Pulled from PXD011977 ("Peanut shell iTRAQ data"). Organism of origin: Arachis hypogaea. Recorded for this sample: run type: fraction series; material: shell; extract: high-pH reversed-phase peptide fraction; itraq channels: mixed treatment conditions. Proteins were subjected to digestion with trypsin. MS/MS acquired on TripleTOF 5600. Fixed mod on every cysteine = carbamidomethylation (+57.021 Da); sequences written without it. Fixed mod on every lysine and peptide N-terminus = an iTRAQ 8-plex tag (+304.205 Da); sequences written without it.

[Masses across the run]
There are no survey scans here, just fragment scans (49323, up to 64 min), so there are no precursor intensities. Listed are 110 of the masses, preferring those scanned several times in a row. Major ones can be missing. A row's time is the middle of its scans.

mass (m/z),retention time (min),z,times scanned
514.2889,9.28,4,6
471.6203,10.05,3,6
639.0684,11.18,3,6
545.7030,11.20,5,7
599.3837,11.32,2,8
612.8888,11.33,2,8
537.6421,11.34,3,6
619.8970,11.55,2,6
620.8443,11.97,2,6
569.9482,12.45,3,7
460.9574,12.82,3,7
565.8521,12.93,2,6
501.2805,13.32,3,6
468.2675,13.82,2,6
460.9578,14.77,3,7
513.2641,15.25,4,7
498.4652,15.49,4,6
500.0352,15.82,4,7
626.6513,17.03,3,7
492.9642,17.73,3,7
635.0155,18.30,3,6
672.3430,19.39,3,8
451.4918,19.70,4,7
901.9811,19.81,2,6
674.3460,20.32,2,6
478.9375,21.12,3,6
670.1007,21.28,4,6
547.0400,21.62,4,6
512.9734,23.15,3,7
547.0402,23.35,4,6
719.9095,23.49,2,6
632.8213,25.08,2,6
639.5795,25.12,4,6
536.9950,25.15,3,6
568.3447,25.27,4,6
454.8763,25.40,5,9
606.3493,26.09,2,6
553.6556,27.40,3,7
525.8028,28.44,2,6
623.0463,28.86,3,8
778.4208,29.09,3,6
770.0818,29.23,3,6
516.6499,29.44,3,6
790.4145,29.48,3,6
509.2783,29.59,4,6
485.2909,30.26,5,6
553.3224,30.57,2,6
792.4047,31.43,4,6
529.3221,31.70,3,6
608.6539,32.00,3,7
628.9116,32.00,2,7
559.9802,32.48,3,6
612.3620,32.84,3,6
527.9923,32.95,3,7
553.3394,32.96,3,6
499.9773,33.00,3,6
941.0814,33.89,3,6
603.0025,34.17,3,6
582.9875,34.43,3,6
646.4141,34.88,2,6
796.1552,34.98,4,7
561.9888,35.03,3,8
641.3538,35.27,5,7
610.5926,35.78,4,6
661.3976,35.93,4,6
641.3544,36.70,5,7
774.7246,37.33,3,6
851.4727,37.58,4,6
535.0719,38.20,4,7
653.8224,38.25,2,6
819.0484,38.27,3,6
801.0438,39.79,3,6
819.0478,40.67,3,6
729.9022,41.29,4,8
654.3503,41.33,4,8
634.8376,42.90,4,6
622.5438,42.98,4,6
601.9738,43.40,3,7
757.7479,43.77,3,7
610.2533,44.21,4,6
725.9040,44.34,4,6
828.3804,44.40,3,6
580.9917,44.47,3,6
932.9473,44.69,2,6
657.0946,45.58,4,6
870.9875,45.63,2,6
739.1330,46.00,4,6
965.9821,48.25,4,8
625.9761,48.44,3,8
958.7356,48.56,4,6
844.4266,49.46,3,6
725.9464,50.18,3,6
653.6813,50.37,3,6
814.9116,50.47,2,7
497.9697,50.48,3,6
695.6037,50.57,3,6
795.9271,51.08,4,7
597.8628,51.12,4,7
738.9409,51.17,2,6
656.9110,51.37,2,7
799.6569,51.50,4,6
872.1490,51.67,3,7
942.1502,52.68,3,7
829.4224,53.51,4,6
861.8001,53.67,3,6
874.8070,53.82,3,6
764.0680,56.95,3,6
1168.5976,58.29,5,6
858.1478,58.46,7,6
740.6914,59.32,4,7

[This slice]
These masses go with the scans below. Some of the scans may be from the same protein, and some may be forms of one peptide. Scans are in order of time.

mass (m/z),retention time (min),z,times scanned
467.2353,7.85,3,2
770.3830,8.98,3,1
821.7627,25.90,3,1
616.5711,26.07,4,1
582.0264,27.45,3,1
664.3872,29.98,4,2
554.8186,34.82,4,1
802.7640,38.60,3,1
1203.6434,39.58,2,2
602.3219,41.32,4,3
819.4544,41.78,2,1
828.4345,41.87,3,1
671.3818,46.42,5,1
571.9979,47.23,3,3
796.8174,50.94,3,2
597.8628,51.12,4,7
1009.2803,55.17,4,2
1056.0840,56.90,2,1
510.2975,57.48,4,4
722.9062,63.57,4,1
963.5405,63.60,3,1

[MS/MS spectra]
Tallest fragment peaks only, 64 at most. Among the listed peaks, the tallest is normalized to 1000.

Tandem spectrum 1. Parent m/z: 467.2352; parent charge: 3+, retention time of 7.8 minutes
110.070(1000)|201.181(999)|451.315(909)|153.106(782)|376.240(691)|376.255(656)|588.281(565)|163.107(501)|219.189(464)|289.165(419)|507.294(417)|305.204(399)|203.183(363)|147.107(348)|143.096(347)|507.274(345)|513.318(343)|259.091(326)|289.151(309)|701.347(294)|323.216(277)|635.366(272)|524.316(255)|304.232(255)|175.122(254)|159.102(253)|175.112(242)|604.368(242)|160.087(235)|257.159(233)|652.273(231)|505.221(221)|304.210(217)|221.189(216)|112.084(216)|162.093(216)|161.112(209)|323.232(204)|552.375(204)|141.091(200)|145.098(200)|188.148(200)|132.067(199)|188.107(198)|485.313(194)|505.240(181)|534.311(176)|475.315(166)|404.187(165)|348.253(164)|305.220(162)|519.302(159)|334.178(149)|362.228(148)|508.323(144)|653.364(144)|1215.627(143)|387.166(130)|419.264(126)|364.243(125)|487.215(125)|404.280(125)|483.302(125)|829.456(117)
Call: AMQLM[Oxidation]TDNR
How sure: fairly high
Interpreted peaks: 175.122 (y1 +R), 289.165 (y2 +N), 404.187 (y3 +D), 505.240 (y4 +T), 652.273 (y5 +M[Oxidation]), 376.255 (b1 +A), 507.294 (b2 +M), 635.366 (b3 +Q), 387.166 (y3-NH3), 588.281 (y5-CH4SO), 348.253 (a1)

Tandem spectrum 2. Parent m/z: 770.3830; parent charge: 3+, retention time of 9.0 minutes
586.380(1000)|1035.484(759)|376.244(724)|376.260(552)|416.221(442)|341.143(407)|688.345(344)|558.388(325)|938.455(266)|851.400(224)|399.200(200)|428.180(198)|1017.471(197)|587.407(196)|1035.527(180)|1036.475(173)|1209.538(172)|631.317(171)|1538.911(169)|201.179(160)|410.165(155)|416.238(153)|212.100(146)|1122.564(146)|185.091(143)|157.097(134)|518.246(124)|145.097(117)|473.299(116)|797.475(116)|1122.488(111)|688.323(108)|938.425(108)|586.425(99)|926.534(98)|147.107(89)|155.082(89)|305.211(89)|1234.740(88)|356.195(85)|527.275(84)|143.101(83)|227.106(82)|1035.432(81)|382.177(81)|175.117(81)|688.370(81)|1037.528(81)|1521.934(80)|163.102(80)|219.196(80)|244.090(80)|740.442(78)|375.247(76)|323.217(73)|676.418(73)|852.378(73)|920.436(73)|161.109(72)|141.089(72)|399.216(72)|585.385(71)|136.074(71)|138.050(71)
Call: APLPGGESSSSPSYGSQPGSR
How sure: high
Interpreted peaks: 175.117 (y1 +R), 416.221 (y4 +PGS), 631.317 (y6 +SQ), 688.345 (y7 +G), 851.400 (y8 +Y), 938.425 (y9 +S), 1035.484 (y10 +P), 518.246 (y10 2+), 1122.488 (y11 +S), 1209.538 (y12 +S), 376.244 (b1 +A), 473.299 (b2 +P), 586.380 (b3 +L), 740.442 (b5 +PG), 797.475 (b6 +G), 926.534 (b7 +E), 399.200 (y4-NH3), 920.436 (y9-H2O), 1017.471 (y10-H2O), 558.388 (a3), 155.082 (internal PG), 157.097 (internal SP-CO), 185.091 (internal SP), 212.100 (internal PGG), 244.090 (internal GGE), 341.143 (internal PGGE), 136.074 (immonium Y), 305.211 (intact tag)

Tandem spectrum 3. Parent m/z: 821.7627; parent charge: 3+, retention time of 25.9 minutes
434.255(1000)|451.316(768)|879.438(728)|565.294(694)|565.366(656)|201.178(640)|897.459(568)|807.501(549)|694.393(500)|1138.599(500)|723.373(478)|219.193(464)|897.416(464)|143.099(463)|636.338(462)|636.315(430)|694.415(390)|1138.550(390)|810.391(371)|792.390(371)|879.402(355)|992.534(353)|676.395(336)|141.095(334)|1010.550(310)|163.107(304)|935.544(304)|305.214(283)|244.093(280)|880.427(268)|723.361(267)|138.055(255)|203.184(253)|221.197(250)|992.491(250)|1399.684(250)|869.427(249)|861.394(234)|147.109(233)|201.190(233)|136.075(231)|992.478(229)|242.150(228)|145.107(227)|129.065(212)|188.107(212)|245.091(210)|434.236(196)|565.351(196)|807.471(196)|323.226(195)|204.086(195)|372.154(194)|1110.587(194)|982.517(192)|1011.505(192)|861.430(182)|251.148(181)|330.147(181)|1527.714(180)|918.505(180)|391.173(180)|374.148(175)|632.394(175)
Call: EMASSSLQFNEQLENK
How sure: high
Interpreted peaks: 451.316 (y1 +K), 565.366 (y2 +N), 694.393 (y3 +E), 807.501 (y4 +L), 935.544 (y5 +Q), 434.255 (b1 +E), 565.294 (b2 +M), 636.338 (b3 +A), 723.361 (b4 +S), 810.391 (b5 +S), 897.416 (b6 +S), 1138.550 (b8 +LQ), 1399.684 (b10 +FN), 676.395 (y3-H2O), 918.505 (y5-NH3), 792.390 (b5-H2O), 879.402 (b6-H2O), 992.491 (b7-H2O), 869.427 (a6), 305.214 (intact tag)

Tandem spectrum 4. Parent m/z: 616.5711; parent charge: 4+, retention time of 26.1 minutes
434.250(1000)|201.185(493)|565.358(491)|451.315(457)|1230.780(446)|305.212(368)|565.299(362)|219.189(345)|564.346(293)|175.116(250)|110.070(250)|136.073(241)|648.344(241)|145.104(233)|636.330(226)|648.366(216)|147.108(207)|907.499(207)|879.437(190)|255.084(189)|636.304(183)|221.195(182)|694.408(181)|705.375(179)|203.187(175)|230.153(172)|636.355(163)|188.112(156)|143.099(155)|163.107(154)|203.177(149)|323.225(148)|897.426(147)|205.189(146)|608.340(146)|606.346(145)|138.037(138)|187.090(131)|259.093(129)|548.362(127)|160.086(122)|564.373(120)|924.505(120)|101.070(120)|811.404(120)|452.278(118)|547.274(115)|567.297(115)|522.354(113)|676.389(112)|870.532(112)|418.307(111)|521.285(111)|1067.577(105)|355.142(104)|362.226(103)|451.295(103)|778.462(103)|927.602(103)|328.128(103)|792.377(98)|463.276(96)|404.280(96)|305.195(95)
Same neutral mass as scan 3, at another charge and at about the same time. Recurring here: scan 3's b1, b2, b3, b6, y1, y2 and y3.
Call: EMASSSLQFNEQLENK
How sure: fairly high
Interpreted peaks: 451.315 (y1 +K), 565.358 (y2 +N), 694.408 (y3 +E), 434.250 (b1 +E), 565.299 (b2 +M), 636.330 (b3 +A), 897.426 (b6 +SSS), 676.389 (y3-H2O), 792.377 (b5-H2O), 608.340 (a3), 101.070 (immonium Q), 305.212 (intact tag)

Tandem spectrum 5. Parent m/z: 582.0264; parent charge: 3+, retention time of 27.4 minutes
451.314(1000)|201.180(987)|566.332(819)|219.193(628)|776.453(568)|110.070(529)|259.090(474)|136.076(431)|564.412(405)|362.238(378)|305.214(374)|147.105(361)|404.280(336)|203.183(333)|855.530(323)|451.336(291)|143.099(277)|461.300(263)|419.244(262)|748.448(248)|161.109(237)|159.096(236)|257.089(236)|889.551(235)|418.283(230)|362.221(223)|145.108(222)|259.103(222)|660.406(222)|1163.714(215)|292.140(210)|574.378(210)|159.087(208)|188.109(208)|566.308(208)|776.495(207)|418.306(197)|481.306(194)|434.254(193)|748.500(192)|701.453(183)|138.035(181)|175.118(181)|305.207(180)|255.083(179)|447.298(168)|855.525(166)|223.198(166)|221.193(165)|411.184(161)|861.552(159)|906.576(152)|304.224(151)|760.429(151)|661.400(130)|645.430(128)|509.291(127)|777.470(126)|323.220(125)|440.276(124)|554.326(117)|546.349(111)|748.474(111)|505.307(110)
Call: GFGPLLPGHLK
How sure: high
Interpreted peaks: 451.314 (y1 +K), 564.412 (y2 +L), 701.453 (y3 +H), 855.530 (y5 +PG), 362.238 (b1 +G), 566.332 (b3 +FG), 776.453 (b5 +PL), 889.551 (b6 +L), 481.306 (a2), 861.552 (a6), 292.140 (internal PGH), 110.070 (immonium H), 305.214 (intact tag)

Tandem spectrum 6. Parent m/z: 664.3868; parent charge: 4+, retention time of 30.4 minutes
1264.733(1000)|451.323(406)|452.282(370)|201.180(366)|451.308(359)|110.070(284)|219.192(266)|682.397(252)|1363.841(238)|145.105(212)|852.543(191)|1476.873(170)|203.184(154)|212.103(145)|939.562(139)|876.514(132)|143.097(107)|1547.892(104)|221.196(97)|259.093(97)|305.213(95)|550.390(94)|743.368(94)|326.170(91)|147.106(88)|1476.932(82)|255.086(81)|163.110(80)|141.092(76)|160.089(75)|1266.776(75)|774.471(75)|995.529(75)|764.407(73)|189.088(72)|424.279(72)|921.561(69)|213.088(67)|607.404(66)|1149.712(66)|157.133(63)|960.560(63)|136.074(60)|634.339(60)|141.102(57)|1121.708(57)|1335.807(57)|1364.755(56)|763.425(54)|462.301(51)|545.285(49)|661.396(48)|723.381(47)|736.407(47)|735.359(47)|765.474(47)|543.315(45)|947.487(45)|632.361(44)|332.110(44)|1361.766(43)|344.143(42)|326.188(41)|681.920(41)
Call: KDSPLDVIAINDTGGVK
How sure: high
Interpreted peaks: 451.323 (y1 +K), 550.390 (y2 +V), 607.404 (y3 +G), 765.474 (y5 +TG), 852.543 (b2 +KD), 939.562 (b3 +S), 1149.712 (b5 +PL), 1264.733 (b6 +D), 682.397 (b7 2+ +V), 1476.873 (b8 +I), 774.471 (b9 2+ +A), 921.561 (b3-H2O), 1121.708 (a5), 326.170 (internal PLD), 305.213 (intact tag)

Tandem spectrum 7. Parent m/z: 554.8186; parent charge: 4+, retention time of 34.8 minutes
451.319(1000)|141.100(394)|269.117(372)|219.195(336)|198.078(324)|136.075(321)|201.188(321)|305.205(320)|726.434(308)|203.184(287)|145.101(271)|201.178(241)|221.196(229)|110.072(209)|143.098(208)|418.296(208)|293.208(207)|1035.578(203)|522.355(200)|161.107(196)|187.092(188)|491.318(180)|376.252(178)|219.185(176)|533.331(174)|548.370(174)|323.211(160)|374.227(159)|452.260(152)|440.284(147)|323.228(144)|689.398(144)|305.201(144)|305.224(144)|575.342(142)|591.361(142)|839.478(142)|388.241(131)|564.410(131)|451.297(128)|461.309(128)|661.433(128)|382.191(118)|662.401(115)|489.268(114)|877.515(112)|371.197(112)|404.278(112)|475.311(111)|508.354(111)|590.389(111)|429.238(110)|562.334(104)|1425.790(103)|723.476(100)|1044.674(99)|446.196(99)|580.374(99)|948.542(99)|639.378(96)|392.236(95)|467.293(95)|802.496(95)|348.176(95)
Call: unassigned

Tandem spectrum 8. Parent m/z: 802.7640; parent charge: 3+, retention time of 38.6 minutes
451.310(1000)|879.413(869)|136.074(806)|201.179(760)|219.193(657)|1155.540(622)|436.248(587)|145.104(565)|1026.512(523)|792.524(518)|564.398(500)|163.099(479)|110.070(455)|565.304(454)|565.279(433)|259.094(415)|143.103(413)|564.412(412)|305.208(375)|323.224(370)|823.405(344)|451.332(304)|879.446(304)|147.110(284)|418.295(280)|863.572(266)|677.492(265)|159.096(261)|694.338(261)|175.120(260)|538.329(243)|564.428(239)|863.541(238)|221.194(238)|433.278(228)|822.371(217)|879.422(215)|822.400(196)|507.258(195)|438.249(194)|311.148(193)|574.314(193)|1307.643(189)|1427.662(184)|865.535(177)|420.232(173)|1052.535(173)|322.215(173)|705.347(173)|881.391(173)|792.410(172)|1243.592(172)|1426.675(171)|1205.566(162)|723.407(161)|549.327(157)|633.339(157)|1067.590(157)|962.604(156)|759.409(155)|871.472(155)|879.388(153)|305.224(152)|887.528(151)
Call: MEEQGFESTTVADILK
How sure: high
Interpreted peaks: 451.310 (y1 +K), 564.398 (y2 +L), 677.492 (y3 +I), 792.524 (y4 +D), 863.541 (y5 +A), 962.604 (y6 +V), 436.248 (b1 +M), 565.304 (b2 +E), 694.338 (b3 +E), 822.400 (b4 +Q), 879.422 (b5 +G), 1155.540 (b7 +FE)

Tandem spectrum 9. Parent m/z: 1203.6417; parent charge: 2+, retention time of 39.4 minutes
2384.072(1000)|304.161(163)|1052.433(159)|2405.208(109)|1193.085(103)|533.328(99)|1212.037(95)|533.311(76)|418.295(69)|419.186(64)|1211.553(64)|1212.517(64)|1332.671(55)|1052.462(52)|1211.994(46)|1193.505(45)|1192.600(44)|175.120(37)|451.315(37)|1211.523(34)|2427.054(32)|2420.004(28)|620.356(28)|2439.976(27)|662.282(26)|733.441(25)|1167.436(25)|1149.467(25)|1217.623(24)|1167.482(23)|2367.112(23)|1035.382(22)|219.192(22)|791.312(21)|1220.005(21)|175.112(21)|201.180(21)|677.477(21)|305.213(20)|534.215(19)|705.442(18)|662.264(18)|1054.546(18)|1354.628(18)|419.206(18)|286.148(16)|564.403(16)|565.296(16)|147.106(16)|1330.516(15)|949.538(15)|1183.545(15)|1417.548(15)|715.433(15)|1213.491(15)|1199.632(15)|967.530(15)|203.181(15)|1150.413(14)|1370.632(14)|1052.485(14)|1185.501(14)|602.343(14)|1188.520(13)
The same neutral mass as scan 8, in a different charge state. Shared peaks include scan 8's b2, y1, y2 and y3.
Call: MEEQGFESTTVADILK
How sure: fairly high
Interpreted peaks: 451.315 (y1 +K), 564.403 (y2 +L), 677.477 (y3 +I), 565.296 (b2 +ME), 305.213 (intact tag)

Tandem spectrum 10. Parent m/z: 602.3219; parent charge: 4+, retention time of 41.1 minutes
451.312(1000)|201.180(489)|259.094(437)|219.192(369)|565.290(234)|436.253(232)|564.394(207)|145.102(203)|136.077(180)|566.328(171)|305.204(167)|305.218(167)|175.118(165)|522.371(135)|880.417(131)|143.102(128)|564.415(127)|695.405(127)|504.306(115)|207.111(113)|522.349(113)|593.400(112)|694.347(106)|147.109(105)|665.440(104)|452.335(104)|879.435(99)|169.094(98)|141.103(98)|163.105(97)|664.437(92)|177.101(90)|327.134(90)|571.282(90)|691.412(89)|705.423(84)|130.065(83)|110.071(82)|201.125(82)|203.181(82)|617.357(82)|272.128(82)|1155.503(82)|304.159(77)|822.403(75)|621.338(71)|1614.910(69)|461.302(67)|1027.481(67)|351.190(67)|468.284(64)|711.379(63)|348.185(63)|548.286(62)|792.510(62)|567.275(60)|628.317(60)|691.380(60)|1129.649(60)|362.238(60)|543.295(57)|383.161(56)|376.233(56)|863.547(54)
Same neutral mass as scan 9, in a different charge state, but 2 min later. The peaks in common include that scan's b2, y1 and y2.
Call: MEEQGFESTTVADILK
How sure: high
Interpreted peaks: 451.312 (y1 +K), 564.394 (y2 +L), 792.510 (y4 +DI), 863.547 (y5 +A), 436.253 (b1 +M), 565.290 (b2 +E), 694.347 (b3 +E), 822.403 (b4 +Q), 879.435 (b5 +G)

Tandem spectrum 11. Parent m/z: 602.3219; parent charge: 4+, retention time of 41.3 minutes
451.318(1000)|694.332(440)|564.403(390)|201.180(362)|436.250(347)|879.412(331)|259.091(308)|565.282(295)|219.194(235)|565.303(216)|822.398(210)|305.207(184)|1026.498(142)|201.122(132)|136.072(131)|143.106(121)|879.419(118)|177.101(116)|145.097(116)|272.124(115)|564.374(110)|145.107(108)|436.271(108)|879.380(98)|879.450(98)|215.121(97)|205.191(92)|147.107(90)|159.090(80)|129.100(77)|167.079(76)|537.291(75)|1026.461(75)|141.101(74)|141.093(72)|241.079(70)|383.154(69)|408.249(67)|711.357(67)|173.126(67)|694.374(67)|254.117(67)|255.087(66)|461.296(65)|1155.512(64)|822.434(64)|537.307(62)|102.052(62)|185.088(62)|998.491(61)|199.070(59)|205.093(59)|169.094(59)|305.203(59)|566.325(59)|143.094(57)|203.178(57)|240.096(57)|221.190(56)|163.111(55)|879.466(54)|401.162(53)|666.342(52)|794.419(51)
Same precursor as scan 10 and at about the same time. Shared peaks include scan 10's b1, b2, b3, b4, b5, y1 and y2.
Call: MEEQGFESTTVADILK
How sure: high
Interpreted peaks: 451.318 (y1 +K), 564.403 (y2 +L), 436.250 (b1 +M), 565.303 (b2 +E), 694.332 (b3 +E), 822.398 (b4 +Q), 879.419 (b5 +G), 1026.498 (b6 +F), 1155.512 (b7 +E), 537.307 (a2), 666.342 (a3), 998.491 (a6)

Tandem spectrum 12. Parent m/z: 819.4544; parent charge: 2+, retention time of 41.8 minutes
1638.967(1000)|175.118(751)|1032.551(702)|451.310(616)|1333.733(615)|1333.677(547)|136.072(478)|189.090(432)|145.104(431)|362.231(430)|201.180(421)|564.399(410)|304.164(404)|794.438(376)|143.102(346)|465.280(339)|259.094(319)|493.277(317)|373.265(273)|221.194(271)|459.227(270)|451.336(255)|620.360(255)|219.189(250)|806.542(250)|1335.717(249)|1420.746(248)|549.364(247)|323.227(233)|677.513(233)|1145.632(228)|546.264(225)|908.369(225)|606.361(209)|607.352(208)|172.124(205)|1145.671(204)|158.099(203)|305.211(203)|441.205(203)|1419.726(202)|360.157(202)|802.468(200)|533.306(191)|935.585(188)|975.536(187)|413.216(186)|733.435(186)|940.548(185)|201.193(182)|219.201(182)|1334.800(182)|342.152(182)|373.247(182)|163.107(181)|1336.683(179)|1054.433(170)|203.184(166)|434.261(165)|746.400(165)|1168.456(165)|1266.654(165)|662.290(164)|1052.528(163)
Call: GMIGMVSIGDVVR
How sure: fairly high
Interpreted peaks: 175.118 (y1 +R), 975.536 (y9), 1032.551 (y10 +G), 1145.632 (y11 +I), 362.231 (b1 +G), 493.277 (b2 +M), 606.361 (b3 +I), 465.280 (a2), 305.211 (intact tag)

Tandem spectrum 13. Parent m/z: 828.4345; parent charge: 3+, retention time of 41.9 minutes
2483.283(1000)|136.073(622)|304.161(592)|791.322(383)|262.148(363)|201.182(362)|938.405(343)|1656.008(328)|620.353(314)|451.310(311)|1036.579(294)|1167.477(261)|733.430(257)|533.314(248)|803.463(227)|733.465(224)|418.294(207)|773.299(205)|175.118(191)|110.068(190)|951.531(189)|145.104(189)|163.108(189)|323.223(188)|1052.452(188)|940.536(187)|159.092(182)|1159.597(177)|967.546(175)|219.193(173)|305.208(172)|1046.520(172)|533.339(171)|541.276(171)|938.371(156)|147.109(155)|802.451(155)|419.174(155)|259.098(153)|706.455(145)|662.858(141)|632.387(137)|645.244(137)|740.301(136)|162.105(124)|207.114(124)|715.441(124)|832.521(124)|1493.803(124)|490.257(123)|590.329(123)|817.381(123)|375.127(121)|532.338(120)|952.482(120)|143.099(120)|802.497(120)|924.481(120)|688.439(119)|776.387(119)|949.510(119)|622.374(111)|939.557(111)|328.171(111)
Call: VEVVTPEEHLGDVIGDLN[Deamidated]SR
How sure: low
Interpreted peaks: 175.118 (y1 +R), 262.148 (y2 +S), 490.257 (y4 +LN[Deamidated]), 1046.520 (y10), 1159.597 (y11 +L), 533.314 (b2 +VE), 632.387 (b3 +V), 832.521 (b5 +VT), 662.858 (b9 2+), 817.381 (y15-H2O 2+), 2483.283 (parent)

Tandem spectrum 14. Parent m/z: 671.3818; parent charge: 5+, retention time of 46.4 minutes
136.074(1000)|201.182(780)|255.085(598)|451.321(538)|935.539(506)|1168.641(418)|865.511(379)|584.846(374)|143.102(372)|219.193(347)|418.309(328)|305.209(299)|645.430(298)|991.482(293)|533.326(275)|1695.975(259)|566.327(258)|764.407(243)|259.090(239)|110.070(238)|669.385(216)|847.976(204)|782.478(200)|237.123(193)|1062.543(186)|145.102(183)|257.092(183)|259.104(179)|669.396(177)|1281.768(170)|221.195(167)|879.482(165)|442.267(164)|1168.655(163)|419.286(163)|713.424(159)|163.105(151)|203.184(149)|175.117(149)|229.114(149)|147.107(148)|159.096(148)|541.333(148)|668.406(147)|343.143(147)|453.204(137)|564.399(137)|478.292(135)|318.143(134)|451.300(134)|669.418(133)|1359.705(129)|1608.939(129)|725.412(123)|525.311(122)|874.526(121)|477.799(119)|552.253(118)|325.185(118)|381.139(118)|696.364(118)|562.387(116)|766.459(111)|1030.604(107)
Call: HVQLTAVDLITYSSADGAEKPFLLR
How sure: fairly high
Interpreted peaks: 175.117 (y1 +R), 725.412 (y10 2+), 847.976 (y13 2+ +SSA), 442.267 (b1 +H), 541.333 (b2 +V), 669.396 (b3 +Q), 782.478 (b4 +L), 1168.655 (b8), 584.846 (b8 2+), 1281.768 (b9 +L), 865.511 (b5-H2O), 110.070 (immonium H), 136.074 (immonium Y), 305.209 (intact tag)

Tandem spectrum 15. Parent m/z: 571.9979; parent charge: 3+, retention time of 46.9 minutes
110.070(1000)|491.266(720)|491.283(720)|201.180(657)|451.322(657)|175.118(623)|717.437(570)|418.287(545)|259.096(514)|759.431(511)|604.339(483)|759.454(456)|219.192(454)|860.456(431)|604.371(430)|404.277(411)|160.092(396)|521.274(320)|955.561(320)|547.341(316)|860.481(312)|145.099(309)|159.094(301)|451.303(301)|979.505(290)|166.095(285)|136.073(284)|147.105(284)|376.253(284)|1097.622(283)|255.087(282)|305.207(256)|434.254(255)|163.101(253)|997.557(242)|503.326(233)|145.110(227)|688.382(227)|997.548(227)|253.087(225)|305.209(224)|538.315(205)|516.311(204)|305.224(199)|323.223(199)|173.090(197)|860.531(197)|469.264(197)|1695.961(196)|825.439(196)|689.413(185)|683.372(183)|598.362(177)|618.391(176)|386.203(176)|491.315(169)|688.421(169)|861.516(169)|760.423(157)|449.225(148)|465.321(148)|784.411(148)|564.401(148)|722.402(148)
Call: ADLIHTAATILDR
How sure: high
Interpreted peaks: 175.118 (y1 +R), 516.311 (y4 +ILD), 759.431 (y7 +AAT), 860.481 (y8 +T), 997.548 (y9 +H), 376.253 (b1 +A), 491.283 (b2 +D), 604.371 (b3 +L), 717.437 (b4 +I), 955.561 (b6 +HT), 1097.622 (b8 +AA), 386.203 (y3-NH3), 110.070 (immonium H), 305.209 (intact tag)

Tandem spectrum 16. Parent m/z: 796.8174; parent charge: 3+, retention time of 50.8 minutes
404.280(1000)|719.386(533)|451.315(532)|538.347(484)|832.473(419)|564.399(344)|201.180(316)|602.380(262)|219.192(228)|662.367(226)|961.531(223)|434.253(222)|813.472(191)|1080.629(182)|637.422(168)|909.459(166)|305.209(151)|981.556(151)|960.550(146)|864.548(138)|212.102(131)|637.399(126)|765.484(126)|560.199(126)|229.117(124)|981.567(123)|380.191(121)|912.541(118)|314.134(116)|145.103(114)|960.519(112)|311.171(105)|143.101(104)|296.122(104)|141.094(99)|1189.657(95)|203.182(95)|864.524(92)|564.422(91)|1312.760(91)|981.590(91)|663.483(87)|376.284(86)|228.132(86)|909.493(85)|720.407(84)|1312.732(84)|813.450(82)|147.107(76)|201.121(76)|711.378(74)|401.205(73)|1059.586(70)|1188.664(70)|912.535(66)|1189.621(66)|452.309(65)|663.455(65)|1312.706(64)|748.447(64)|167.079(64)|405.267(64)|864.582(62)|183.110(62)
Call: VPTPNVSVVDLVVQVSK
How sure: high
Interpreted peaks: 451.315 (y1 +K), 538.347 (y2 +S), 637.422 (y3 +V), 765.484 (y4 +Q), 864.548 (y5 +V), 404.280 (b1 +V), 602.380 (b3 +PT), 813.472 (b5 +PN), 912.541 (b6 +V), 1312.732 (b10), 748.447 (y4-NH3), 981.567 (b7-H2O), 1080.629 (b8-H2O), 376.284 (a1), 311.171 (internal PNV), 401.205 (internal SVVD), 305.209 (intact tag)

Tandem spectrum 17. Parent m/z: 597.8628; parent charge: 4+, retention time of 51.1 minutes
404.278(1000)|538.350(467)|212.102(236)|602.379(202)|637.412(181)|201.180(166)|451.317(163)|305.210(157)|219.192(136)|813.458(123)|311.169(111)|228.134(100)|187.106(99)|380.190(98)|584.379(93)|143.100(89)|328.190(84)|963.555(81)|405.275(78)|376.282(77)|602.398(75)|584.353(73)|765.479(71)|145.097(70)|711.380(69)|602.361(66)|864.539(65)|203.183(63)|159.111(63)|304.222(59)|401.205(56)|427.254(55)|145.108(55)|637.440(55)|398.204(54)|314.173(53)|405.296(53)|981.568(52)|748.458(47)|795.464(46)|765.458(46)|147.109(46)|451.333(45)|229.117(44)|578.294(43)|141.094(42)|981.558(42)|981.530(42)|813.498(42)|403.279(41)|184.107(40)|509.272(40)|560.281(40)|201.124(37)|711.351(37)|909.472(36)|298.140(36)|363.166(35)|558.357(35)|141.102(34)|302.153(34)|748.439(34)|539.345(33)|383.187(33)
The same neutral mass as scan 16, at another charge and at about the same time. Recurring here: that scan's b1, b3, y1, y2, y3, y4 and y5.
Call: VPTPNVSVVDLVVQVSK
How sure: fairly high
Interpreted peaks: 451.317 (y1 +K), 538.350 (y2 +S), 637.412 (y3 +V), 765.479 (y4 +Q), 864.539 (y5 +V), 404.278 (b1 +V), 602.379 (b3 +PT), 748.458 (y4-NH3), 584.379 (b3-H2O), 795.464 (b5-H2O), 981.568 (b7-H2O), 376.282 (a1), 159.111 (internal VS-CO), 184.107 (internal PN-CO), 187.106 (internal VS), 201.124 (internal DL-CO), 212.102 (internal PN), 228.134 (internal VQ), 229.117 (internal DL), 311.169 (internal PNV), 398.204 (internal PNVS), 427.254 (internal VVDL), 509.272 (internal PTPNV), 305.210 (intact tag)

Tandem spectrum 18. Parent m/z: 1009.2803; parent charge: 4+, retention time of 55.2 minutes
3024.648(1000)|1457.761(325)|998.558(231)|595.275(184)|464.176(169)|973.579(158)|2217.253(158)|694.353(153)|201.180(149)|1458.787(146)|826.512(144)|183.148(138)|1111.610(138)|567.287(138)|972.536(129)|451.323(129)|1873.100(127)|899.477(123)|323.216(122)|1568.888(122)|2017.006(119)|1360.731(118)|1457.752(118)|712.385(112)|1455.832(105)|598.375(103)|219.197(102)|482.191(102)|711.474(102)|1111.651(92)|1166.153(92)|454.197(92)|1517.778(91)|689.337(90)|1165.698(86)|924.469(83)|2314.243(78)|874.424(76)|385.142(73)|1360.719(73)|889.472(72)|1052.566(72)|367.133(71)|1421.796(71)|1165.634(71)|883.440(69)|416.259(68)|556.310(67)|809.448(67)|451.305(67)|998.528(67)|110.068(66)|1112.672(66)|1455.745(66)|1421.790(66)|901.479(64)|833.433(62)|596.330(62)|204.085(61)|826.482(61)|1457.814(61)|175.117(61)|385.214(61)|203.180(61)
Call: QFIDEDHTLNFTVPIYEPLPPQYFIHVVSDR
How sure: low
Interpreted peaks: 175.117 (y1 +R), 712.385 (y6), 972.536 (y8 +FI), 1360.719 (y11 +PQY), 1457.752 (y12 +P), 1517.778 (b10), 883.440 (b12 2+ +FT), 694.353 (y6-H2O), 874.424 (b12-H2O 2+), 924.469 (b13-NH3 2+)

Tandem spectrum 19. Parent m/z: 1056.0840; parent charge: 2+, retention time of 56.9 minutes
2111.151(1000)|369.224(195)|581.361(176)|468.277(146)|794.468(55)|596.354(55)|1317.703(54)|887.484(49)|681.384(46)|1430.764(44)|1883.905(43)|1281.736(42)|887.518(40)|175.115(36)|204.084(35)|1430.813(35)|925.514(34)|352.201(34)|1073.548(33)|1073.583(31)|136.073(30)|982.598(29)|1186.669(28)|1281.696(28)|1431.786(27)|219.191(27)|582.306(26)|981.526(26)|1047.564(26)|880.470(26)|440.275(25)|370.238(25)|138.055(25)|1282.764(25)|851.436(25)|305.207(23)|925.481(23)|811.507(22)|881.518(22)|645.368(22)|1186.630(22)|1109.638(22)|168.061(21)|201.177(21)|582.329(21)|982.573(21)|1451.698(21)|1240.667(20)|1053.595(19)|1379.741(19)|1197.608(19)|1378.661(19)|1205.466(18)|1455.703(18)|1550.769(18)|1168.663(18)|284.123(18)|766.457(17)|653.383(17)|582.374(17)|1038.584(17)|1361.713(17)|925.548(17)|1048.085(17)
Call: YNVLMIADEIQTGLAR
How sure: high
Interpreted peaks: 645.368 (y6), 887.484 (y8 +EI), 1073.548 (y10 +AD), 1186.630 (y11 +I), 1317.703 (y12 +M), 1430.764 (y13 +L), 468.277 (b1 +Y), 582.329 (b2 +N), 681.384 (b3 +V), 794.468 (b4 +L), 925.514 (b5 +M), 1038.584 (b6 +I), 1109.638 (b7 +A), 440.275 (a1), 653.383 (a3), 1047.564 (parent-NH3 2+), 2111.151 (parent), 136.073 (immonium Y)
Further peaks fit a co-eluting peptide: YIPSNTFSYYDQVLDATATLGAVPPR/3 at m/z 1055.21, with 369.224 (y3), 581.361 (b2), 596.354 (y6), 881.518 (y9), 1053.595 (y11)

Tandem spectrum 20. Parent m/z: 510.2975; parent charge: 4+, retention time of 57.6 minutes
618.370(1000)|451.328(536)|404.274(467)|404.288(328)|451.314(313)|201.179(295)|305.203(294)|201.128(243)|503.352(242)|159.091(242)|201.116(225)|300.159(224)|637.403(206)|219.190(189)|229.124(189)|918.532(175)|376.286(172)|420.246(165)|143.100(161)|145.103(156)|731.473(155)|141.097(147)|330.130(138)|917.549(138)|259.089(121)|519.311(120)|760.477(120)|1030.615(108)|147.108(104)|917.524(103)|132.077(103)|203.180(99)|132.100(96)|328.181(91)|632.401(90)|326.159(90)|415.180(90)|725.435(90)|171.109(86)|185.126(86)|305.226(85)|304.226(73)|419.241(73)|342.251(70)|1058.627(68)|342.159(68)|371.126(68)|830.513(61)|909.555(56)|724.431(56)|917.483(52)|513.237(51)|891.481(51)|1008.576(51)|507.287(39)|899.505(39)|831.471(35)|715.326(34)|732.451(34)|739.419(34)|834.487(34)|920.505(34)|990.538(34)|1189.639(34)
Call: VVDLADIVANSWK
How sure: high
Interpreted peaks: 451.314 (y1 +K), 637.403 (y2 +W), 724.431 (y3 +S), 1008.576 (y6 +VAN), 404.288 (b1 +V), 503.352 (b2 +V), 618.370 (b3 +D), 731.473 (b4 +L), 917.524 (b6 +AD), 1030.615 (b7 +I), 899.505 (b6-H2O), 376.286 (a1), 300.159 (internal DLA), 159.091 (immonium W)

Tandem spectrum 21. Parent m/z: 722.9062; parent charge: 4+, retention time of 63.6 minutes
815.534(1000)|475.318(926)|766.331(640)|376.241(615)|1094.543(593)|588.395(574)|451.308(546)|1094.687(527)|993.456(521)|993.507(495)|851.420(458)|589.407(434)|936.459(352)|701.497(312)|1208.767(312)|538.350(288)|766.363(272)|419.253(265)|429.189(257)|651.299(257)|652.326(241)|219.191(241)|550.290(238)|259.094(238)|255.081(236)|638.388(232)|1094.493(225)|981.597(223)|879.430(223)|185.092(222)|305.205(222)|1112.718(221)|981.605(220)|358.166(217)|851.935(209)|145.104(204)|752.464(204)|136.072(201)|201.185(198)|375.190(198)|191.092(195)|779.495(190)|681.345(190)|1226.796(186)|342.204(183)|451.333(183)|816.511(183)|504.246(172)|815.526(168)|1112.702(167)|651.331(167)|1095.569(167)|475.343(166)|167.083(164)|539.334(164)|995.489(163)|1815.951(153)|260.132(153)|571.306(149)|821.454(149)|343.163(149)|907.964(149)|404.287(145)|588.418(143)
Call: AVLLNPSILLLDEVTGGLDFEAER
How sure: high
Interpreted peaks: 504.246 (y4), 651.299 (y5 +F), 766.331 (y6 +D), 879.430 (y7 +L), 936.459 (y8 +G), 993.456 (y9 +G), 1094.493 (y10 +T), 1094.543 (y20 2+), 475.318 (b2 +AV), 588.395 (b3 +L), 701.497 (b4 +L), 815.526 (b5 +N), 1112.702 (b8 +PSI), 358.166 (y3-NH3), 981.605 (b7-H2O), 1094.687 (b8-H2O), 1208.767 (b9-NH3), 343.163 (internal GGLD)

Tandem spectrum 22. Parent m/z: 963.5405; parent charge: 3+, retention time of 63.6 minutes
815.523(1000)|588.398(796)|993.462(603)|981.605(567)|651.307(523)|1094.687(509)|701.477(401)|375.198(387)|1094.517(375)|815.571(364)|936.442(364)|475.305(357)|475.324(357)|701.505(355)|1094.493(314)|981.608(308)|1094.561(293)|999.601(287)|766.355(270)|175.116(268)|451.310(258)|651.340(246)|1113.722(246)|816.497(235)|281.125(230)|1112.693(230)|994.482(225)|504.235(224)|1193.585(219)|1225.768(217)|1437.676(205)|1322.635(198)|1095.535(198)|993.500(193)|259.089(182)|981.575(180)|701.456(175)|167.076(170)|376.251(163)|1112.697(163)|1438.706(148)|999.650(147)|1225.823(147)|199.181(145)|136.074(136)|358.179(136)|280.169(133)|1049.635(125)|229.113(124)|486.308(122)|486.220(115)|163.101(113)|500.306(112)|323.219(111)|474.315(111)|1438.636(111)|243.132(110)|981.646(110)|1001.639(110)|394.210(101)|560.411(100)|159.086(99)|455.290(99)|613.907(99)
Same neutral mass as scan 21, in a different charge state and at about the same time. The peaks in common include that scan's b5, b8, y4, y5, y8, y9, y10 and y20 2+.
Call: AVLLNPSILLLDEVTGGLDFEAER
How sure: high
Interpreted peaks: 175.116 (y1 +R), 375.198 (y3 +AE), 504.235 (y4 +E), 651.307 (y5 +F), 936.442 (y8 +GLD), 993.462 (y9 +G), 1094.517 (y10 +T), 1193.585 (y11 +V), 1322.635 (y12 +E), 1437.676 (y13 +D), 1094.561 (y20 2+), 376.251 (b1 +A), 475.324 (b2 +V), 588.398 (b3 +L), 701.477 (b4 +L), 815.523 (b5 +N), 999.601 (b7 +PS), 1112.697 (b8 +I), 1225.768 (b9 +L), 981.605 (b7-H2O), 1094.687 (b8-H2O), 560.411 (a3), 455.290 (internal LLLD)

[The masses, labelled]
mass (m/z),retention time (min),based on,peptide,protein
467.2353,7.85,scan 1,AMQLM[Oxidation]TDNR,CBS domain-containing protein (A0A444YBV0)
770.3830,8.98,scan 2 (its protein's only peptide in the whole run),APLPGGESSSSPSYGSQPGSR,Uncharacterized protein (A0A444WWP9) (rests on one peptide)
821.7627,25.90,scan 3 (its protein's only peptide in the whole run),EMASSSLQFNEQLENK,a variant or close relative of starch synthase (A0A444X849) (rests on one peptide)
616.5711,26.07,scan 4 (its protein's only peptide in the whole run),EMASSSLQFNEQLENK,a variant or close relative of starch synthase (A0A444X849) (rests on one peptide)
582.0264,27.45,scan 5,GFGPLLPGHLK,Ornithine aminotransferase (A0A445DM37)
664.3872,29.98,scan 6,KDSPLDVIAINDTGGVK,Glyceraldehyde-3-phosphate dehydrogenase (F8UX79)
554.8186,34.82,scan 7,not assigned,-
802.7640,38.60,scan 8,MEEQGFESTTVADILK,CBS domain-containing protein (A0A444YBV0)
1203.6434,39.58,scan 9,MEEQGFESTTVADILK,CBS domain-containing protein (A0A444YBV0)
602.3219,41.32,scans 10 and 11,MEEQGFESTTVADILK,CBS domain-containing protein (A0A444YBV0)
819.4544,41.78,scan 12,GMIGMVSIGDVVR,CBS domain-containing protein (A0A444YBV0)
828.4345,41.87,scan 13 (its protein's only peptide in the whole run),VEVVTPEEHLGDVIGDLN[Deamidated]SR (uncertain),"Elongation factor G, chloroplastic (A0A445ASQ8), if the peptide is right (rests on one peptide)"
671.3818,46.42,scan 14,HVQLTAVDLITYSSADGAEKPFLLR,RNA helicase (A0A445E8L3)
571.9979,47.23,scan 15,ADLIHTAATILDR,RNA helicase (A0A445E8L3)
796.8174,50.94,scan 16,VPTPNVSVVDLVVQVSK,Glyceraldehyde-3-phosphate dehydrogenase (F8UX79)
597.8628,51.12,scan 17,VPTPNVSVVDLVVQVSK,Glyceraldehyde-3-phosphate dehydrogenase (F8UX79)
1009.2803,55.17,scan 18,QFIDEDHTLNFTVPIYEPLPPQYFIHVVSDR (uncertain),"RNA helicase (A0A445E8L3), if the peptide is right"
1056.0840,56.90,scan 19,YNVLMIADEIQTGLAR,Ornithine aminotransferase (A0A445DM37)
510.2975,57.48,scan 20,VVDLADIVANSWK,Glyceraldehyde-3-phosphate dehydrogenase (F8UX79)
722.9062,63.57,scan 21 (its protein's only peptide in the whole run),AVLLNPSILLLDEVTGGLDFEAER,ABC transporter B family member (A0A445DAD5) (rests on one peptide)
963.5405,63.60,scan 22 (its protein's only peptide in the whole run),AVLLNPSILLLDEVTGGLDFEAER,ABC transporter B family member (A0A445DAD5) (rests on one peptide)

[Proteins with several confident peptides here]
- Scans 1, 8, 9, 10, 11 and 12: 3 peptides of CBS domain-containing protein (Ahy_B07g087366, A0A444YBV0). These scans cover residues 46-61, 153-161 and 173-185 of its 206 residues.
- Scans 5 and 19: 2 peptides of Ornithine aminotransferase (Ahy_A03g010236, A0A445DM37). These scans cover residues 190-200 and 252-267 of its 472 residues.
- Scans 6, 16, 17 and 20: 3 peptides of Glyceraldehyde-3-phosphate dehydrogenase (F8UX79). These scans cover residues 93-109, 304-320 and 393-405 of its 405 residues.
- Scans 14 and 15: 2 peptides of RNA helicase (Ahy_A02g005841, A0A445E8L3). These scans cover residues 988-1000 and 1677-1701 of its 2252 residues. Scan 18 may belong here too.